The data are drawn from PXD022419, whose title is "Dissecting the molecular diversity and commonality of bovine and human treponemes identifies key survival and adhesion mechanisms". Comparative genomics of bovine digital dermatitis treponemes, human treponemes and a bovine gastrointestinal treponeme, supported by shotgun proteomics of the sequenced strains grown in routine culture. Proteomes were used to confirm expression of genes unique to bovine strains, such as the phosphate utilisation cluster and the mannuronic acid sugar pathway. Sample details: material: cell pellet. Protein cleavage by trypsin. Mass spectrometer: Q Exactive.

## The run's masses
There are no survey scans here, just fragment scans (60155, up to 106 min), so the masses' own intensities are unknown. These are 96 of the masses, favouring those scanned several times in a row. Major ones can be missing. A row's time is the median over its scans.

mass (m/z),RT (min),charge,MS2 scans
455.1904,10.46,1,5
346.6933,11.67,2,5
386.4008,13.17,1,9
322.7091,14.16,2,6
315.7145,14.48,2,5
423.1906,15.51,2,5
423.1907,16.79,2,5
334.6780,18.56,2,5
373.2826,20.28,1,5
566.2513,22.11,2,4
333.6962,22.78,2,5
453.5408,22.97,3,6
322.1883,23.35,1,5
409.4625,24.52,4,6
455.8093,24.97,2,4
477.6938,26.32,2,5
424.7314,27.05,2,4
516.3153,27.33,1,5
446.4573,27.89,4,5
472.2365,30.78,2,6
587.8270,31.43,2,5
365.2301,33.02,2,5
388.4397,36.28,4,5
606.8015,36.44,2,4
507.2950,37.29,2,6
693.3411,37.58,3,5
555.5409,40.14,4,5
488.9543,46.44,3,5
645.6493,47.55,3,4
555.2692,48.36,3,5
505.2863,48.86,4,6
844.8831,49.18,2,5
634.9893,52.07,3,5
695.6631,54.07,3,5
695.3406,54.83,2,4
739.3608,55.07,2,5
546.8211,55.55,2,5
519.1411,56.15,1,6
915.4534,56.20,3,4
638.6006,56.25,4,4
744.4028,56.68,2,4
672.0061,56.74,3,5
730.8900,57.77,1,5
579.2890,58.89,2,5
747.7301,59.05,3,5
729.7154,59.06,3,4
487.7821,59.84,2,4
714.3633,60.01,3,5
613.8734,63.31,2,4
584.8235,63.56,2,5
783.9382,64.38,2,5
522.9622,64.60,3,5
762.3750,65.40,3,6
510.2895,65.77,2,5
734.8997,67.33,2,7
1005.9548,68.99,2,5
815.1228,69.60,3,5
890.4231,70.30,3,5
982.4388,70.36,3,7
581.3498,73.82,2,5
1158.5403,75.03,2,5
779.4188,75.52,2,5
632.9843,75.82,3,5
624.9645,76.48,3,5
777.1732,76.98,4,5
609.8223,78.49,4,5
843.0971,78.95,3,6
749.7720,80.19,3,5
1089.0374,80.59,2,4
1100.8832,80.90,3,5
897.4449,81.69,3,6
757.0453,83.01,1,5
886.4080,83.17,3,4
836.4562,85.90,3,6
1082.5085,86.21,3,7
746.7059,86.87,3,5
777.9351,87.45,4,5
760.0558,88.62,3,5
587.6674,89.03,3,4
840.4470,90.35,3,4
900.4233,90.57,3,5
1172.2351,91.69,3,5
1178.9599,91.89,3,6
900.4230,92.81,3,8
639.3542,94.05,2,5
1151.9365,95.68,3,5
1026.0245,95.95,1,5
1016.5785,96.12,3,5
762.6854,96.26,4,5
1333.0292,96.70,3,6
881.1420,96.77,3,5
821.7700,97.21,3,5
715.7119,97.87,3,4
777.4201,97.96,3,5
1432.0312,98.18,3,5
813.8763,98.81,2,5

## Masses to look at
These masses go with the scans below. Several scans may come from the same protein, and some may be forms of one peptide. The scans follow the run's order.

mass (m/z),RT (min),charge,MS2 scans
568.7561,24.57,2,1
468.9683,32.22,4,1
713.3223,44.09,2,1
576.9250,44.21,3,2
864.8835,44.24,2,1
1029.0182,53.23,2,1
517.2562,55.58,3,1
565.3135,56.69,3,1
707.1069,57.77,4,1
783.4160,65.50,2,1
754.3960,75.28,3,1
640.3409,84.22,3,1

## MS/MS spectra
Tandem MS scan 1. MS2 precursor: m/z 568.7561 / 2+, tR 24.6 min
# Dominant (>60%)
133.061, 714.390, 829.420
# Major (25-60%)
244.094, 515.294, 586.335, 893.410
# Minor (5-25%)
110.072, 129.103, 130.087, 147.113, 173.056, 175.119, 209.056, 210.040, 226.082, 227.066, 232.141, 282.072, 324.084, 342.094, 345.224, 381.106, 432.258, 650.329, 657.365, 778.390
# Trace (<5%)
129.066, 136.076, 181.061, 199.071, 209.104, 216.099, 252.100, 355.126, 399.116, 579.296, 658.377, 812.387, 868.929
Interpretation: DQDGAAM(+15.99)SLGR
Confidence in the match: very strong
Could also be: none
From: Formate acetyltransferase (pflB, A0AAE6IX37, Treponema phagedenis)
Fragment assignments:
y1 175.119
a2 216.099
b2-H2O 226.082
b2-NH3 227.066
y2 232.141
b2 244.094
b3-NH3 342.094
y3 345.224
b4-NH3 399.116
y4 432.258
y5-CH4SO 515.294
y5 579.296
y6-CH4SO 586.335
y6 650.329
y7-CH4SO 657.365
y8-CH4SO 714.390
y8 778.390
y9-CH4SO 829.420
y9 893.410

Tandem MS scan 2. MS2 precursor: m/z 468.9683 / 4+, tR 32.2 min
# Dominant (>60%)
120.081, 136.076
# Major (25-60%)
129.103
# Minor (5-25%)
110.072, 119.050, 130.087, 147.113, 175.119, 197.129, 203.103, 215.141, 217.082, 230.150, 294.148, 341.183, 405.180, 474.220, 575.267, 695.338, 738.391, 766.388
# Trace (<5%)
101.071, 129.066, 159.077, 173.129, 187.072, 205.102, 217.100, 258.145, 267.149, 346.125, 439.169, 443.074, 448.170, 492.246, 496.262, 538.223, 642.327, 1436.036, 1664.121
Interpretation: KTHNEGVFSAYTDEM(+15.99)K
Confidence in the match: strong
Could also be: none
From: Formate acetyltransferase (pflB, A0AAE6IX37, Treponema phagedenis)
Fragment assignments:
H immonium 110.072
F immonium 120.081
y1-H2O 129.103
y1-NH3 130.087
Y immonium 136.076
y1 147.113
internal SA 159.077
internal EG 187.072
internal TD 217.082
b2 230.150
y2 294.148
internal TDE 346.125
y3-H2O 405.180
y4-CH4SO 474.220
y4 538.223
y5-CH4SO 575.267
a7 738.391
b7 766.388

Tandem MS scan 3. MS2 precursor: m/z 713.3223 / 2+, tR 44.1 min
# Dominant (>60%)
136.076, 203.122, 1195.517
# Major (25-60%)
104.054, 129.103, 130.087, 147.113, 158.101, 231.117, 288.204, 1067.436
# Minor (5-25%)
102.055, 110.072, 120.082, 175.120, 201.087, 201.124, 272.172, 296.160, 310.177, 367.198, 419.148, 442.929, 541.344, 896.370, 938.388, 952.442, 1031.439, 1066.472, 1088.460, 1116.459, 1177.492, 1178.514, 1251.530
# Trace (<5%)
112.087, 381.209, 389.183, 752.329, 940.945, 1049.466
Interpretation: MVENSLEAYGYK with a sodium ion in place of a proton (+21.982 Da); the site is not settled
Confidence in the match: strong
Could also be: none
From: Formate acetyltransferase (pflB, A0AAE6IX37, Treponema phagedenis)
Fragment assignments:
E immonium 102.055
M immonium 104.054
y1-H2O 129.103
y1-NH3 130.087
Y immonium 136.076
y1 147.113
internal SL 201.124
a2 203.122
b2 231.117
y2 310.177
y3 367.198
y6 752.329
b8 896.370
y8 952.442
y9-NH3 1049.466
y9 1066.472
b10 1116.459
y10-H2O 1177.492
y10-NH3 1178.514
y10 1195.517

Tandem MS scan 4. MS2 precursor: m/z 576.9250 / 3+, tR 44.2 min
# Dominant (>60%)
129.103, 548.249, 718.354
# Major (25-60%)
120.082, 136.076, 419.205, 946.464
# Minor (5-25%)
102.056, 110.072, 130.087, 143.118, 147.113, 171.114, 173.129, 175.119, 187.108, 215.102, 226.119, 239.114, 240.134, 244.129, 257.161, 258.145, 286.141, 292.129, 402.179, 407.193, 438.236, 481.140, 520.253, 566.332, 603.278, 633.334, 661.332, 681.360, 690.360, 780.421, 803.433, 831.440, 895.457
Interpretation: THNEGVFSAYTDEMK
Confidence in the match: weak
Could also be: none
From: Formate acetyltransferase (pflB, A0AAE6IX37, Treponema phagedenis), if the peptide is right
Fragment assignments:
E immonium 102.056
H immonium 110.072
F immonium 120.082
y1-H2O 129.103
y1-NH3 130.087
Y immonium 136.076
y1 147.113
b2 239.114
y3 407.193

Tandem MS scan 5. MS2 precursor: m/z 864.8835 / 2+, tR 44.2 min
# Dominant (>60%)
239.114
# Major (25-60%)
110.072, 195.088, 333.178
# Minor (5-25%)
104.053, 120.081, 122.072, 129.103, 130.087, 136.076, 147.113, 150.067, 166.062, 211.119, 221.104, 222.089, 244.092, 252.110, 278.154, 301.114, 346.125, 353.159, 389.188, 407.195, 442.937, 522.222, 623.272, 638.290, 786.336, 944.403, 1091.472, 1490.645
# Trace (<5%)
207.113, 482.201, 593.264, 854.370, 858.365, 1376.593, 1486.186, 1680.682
Interpretation: THNEGVFSAYTDEMK
Confidence in the match: very strong
Could also be: none
From: Formate acetyltransferase (pflB, A0AAE6IX37, Treponema phagedenis)
Fragment assignments:
M immonium 104.053
H immonium 110.072
F immonium 120.081
y1-H2O 129.103
y1-NH3 130.087
Y immonium 136.076
y1 147.113
a2 211.119
b2-H2O 221.104
b2 239.114
internal NE 244.092
internal HN 252.110
y2 278.154
internal NEG 301.114
internal TDE 346.125
b3 353.159
y3-H2O 389.188
y3 407.195
b4 482.201
y4 522.222
y5 623.272
b6 638.290
y6 786.336
y8 944.403
y9 1091.472
y12 1376.593
y13 1490.645

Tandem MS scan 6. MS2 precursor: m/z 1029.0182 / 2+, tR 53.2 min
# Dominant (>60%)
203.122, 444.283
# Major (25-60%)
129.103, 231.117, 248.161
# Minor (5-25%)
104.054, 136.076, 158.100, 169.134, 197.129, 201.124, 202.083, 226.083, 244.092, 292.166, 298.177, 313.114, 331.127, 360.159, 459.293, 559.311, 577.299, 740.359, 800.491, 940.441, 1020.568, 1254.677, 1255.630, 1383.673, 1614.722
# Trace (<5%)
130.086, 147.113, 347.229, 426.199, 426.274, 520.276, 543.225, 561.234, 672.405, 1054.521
Interpretation: MVENSLEAYGYKLDPVTK
Confidence in the match: very strong
Could also be: none
From: Formate acetyltransferase (pflB, A0AAE6IX37, Treponema phagedenis)
Fragment assignments:
M immonium 104.054
y1-H2O 129.103
y1-NH3 130.086
Y immonium 136.076
y1 147.113
internal PV-CO 169.134
internal PV 197.129
internal SL 201.124
internal NS 202.083
a2 203.122
internal EN-H2O 226.083
b2 231.117
internal EN 244.092
y2 248.161
internal YK 292.166
internal PVT 298.177
internal ENS-H2O 313.114
internal ENS 331.127
y3 347.229
b3 360.159
y4-H2O 426.274
y4 444.283
internal YKLD 520.276
b5-H2O 543.225
y5 559.311
b5 561.234
y7 800.491
y9 1020.568
y11 1254.677

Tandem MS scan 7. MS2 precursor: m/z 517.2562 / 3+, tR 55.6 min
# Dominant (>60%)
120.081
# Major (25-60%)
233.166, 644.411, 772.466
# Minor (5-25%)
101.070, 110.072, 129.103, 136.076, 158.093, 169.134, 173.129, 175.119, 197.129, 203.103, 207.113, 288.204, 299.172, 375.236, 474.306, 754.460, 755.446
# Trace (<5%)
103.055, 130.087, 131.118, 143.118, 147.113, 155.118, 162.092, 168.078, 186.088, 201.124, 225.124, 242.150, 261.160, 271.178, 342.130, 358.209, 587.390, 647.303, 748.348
Interpretation: QLNVAEFTEDDIR
Confidence in the match: strong
Could also be: none
From: Formate acetyltransferase (pflB, A0AAE6IX37, Treponema phagedenis)
Fragment assignments:
a1 101.070
F immonium 120.081
y1-NH3 158.093
y1 175.119
b2-NH3 225.124
b2 242.150
y2-NH3 271.178
y2 288.204
y5 647.303
y6 748.348
Apparently also in the isolation window: FLQGIVSLR, charge 2, m/z 516.82; its peaks: b2 261.160, y3 375.236, y4 474.306, y5 587.390, y6 644.411, y7 772.466

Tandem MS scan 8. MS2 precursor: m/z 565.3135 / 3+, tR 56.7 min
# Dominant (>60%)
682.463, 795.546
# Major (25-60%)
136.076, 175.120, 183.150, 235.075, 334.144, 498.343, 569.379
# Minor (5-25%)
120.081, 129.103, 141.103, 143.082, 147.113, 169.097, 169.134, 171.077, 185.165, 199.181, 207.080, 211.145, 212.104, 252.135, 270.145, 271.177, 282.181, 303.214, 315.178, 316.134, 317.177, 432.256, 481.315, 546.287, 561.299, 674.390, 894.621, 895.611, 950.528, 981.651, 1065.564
Interpretation: VPLYGVDYLIEERK
Confidence in the match: strong
Could also be: none
From: Formate acetyltransferase (pflB, A0AAE6IX37, Treponema phagedenis)
Fragment assignments:
y1-H2O 129.103
Y immonium 136.076
y1 147.113
a2 169.134
y2 303.214
y3 432.256
y4 561.299
y5 674.390
y7 950.528
y8 1065.564
Apparently also in the isolation window: M(+15.99)SVILAPLIR, charge 2, m/z 564.85; its peaks: y1 175.120, b2 235.075, b3 334.144, y4 498.343, y5 569.379, y6 682.463, y7 795.546, y9 981.651

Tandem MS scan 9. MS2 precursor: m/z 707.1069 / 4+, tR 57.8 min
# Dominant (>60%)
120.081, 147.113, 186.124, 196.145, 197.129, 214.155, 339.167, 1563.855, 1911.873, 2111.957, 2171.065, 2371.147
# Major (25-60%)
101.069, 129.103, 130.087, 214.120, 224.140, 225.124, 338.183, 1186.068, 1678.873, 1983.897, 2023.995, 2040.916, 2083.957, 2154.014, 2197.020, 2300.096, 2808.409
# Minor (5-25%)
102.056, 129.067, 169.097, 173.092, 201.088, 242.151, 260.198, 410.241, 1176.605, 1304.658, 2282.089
Compared with scan 7, the neutral mass is about 1275.65 Da heavier. Recurring here: scan 7's b2. Moved by the same mass: scan 7's y2 to 1563.855 (y12 here), y6 to 2023.995 (y16 here).
Interpretation: QLNVAEFTEDDIRYREEISEQIK
Confidence in the match: strong
Could also be: none
From: Formate acetyltransferase (pflB, A0AAE6IX37, Treponema phagedenis)
Fragment assignments:
a1 101.069
E immonium 102.056
F immonium 120.081
y1-H2O 129.103
y1-NH3 130.087
y1 147.113
internal AE-CO 173.092
internal NV-CO 186.124
internal AE 201.088
internal NV 214.120
a2 214.155
b2-H2O 224.140
b2-NH3 225.124
b2 242.151
y2 260.198
b3-H2O 338.183
b3-NH3 339.167
y19(2+) 1186.068
y12 1563.855
y13 1678.873
y16 2023.995
y17 2171.065
y18-H2O 2282.089
y18 2300.096
y19 2371.147

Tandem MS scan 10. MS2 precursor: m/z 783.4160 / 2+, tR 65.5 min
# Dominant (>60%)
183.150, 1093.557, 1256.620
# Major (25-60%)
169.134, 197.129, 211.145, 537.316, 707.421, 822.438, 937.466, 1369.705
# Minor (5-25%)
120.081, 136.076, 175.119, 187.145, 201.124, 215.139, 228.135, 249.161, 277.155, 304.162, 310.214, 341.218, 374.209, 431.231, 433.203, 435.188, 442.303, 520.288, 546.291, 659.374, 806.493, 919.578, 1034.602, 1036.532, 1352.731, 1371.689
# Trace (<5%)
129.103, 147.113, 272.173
Compared with scan 8, this peptide measures about 128.10 Da lighter. Shifted by that mass: that scan's y3 to 304.162 (y2 here), y4 to 433.203 (y3 here), y5 to 546.291 (y4 here), y7 to 822.438 (y6 here), y8 to 937.466 (y7 here).
Interpretation: VPLYGVDYLIEER
Confidence in the match: very strong
Could also be: none
From: Formate acetyltransferase (pflB, A0AAE6IX37, Treponema phagedenis)
Fragment assignments:
Y immonium 136.076
a2 169.134
y1 175.119
internal PL-CO 183.150
b2 197.129
internal PL 211.145
internal LY-CO 249.161
internal LY 277.155
y2 304.162
b3 310.214
internal PLY 374.209
internal PLYG 431.231
y3 433.203
internal YGVD 435.188
y4 546.291
y5 659.374
y6 822.438
y7 937.466
y8 1036.532
y9 1093.557
y10 1256.620
y11 1369.705
Apparently also in the isolation window: TLGNFDLVGIPPAPR, charge 2, m/z 783.94; its peaks: b2 215.139, y2 272.173, y5 537.316, y7 707.421, y8 806.493, y9 919.578, y10 1034.602, y13 1352.731

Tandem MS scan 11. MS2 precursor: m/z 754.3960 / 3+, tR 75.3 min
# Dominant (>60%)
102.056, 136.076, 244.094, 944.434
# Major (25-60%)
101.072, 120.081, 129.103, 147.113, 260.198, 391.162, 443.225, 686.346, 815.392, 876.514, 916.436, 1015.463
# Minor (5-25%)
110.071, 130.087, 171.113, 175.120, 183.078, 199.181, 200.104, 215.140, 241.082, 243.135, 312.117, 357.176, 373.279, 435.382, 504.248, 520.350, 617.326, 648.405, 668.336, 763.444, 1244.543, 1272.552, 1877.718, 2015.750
Interpretation: EGRLTEEEAQELIDQFIIK
Confidence in the match: very strong
Could also be: none
From: Formate acetyltransferase (pflB, A0AAE6IX37, Treponema phagedenis)
Fragment assignments:
Q immonium 101.072
a1 102.056
F immonium 120.081
y1-H2O 129.103
y1-NH3 130.087
y1 147.113
internal AQ 200.104
internal LT 215.140
internal EL 243.135
internal DQ 244.094
y2 260.198
internal IDQ 357.176
y3 373.279
internal DQF 391.162
internal IDQF 504.248
y4 520.350
y5 648.405
b6-H2O 668.336
b6 686.346
y6 763.444
b7 815.392
y7 876.514
a8 916.436
b8 944.434
b9 1015.463
b11 1272.552

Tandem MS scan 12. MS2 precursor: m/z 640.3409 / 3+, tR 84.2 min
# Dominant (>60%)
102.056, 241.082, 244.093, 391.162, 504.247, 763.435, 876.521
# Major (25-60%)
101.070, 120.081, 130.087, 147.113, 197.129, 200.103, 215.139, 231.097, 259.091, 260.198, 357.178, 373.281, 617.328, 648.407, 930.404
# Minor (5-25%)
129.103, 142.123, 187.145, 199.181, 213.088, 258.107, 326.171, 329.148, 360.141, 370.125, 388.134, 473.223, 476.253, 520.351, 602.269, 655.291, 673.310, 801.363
Relative to scan 11, the neutral mass is about 342.17 Da lighter. Shared peaks include scan 11's y1, y2, y3, y4, y5, y6 and y7. Shifted by that mass: that scan's b7 to 473.223 (b4 here), b8 to 602.269 (b5 here), b9 to 673.310 (b6 here), b11 to 930.404 (b8 here).
Interpretation: LTEEEAQELIDQFIIK
Confidence in the match: very strong
Could also be: none
From: Formate acetyltransferase (pflB, A0AAE6IX37, Treponema phagedenis)
Fragment assignments:
Q immonium 101.070
E immonium 102.056
F immonium 120.081
y1-H2O 129.103
y1-NH3 130.087
y1 147.113
y3(2+) 187.145
b2-H2O 197.129
internal AQ 200.103
internal TE-H2O 213.088
b2 215.139
internal TE 231.097
internal EE-H2O 241.082
internal DQ 244.093
internal QE 258.107
internal EE 259.091
y2 260.198
b3-H2O 326.171
internal EAQ 329.148
internal IDQ 357.178
internal TEE 360.141
internal EEE-H2O 370.125
y3 373.281
internal EEE 388.134
internal DQF 391.162
b4 473.223
internal IDQF 504.247
y4 520.351
b5 602.269
y5 648.407
b6-H2O 655.291
b6 673.310
y6 763.435
b7 801.363
y7 876.521
b8 930.404

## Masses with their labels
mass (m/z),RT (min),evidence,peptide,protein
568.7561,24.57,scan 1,DQDGAAM(+15.99)SLGR,pflB
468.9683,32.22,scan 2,KTHNEGVFSAYTDEM(+15.99)K,pflB
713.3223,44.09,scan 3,MVENSLEAYGYK with a sodium ion in place of a proton (+21.982 Da); the site is not settled,pflB
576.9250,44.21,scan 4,THNEGVFSAYTDEMK (uncertain),"pflB, if the peptide is right"
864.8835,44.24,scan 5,THNEGVFSAYTDEMK,pflB
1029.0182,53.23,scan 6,MVENSLEAYGYKLDPVTK,pflB
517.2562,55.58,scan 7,QLNVAEFTEDDIR,pflB
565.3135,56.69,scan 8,VPLYGVDYLIEERK,pflB
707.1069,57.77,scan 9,QLNVAEFTEDDIRYREEISEQIK,pflB
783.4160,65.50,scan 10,VPLYGVDYLIEER,pflB
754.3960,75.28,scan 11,EGRLTEEEAQELIDQFIIK,pflB
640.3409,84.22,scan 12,LTEEEAQELIDQFIIK,pflB

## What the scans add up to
- Scans 1, 2, 3, 5, 6, 7, 8, 9, 10, 11 and 12: 11 peptides of Formate acetyltransferase (pflB, A0AAE6IX37, Treponema phagedenis). These scans cover residues 113-130, 138-153, 180-193, 198-220, 260-270 and 285-303 of its 746 residues. Scan 4 may belong here too.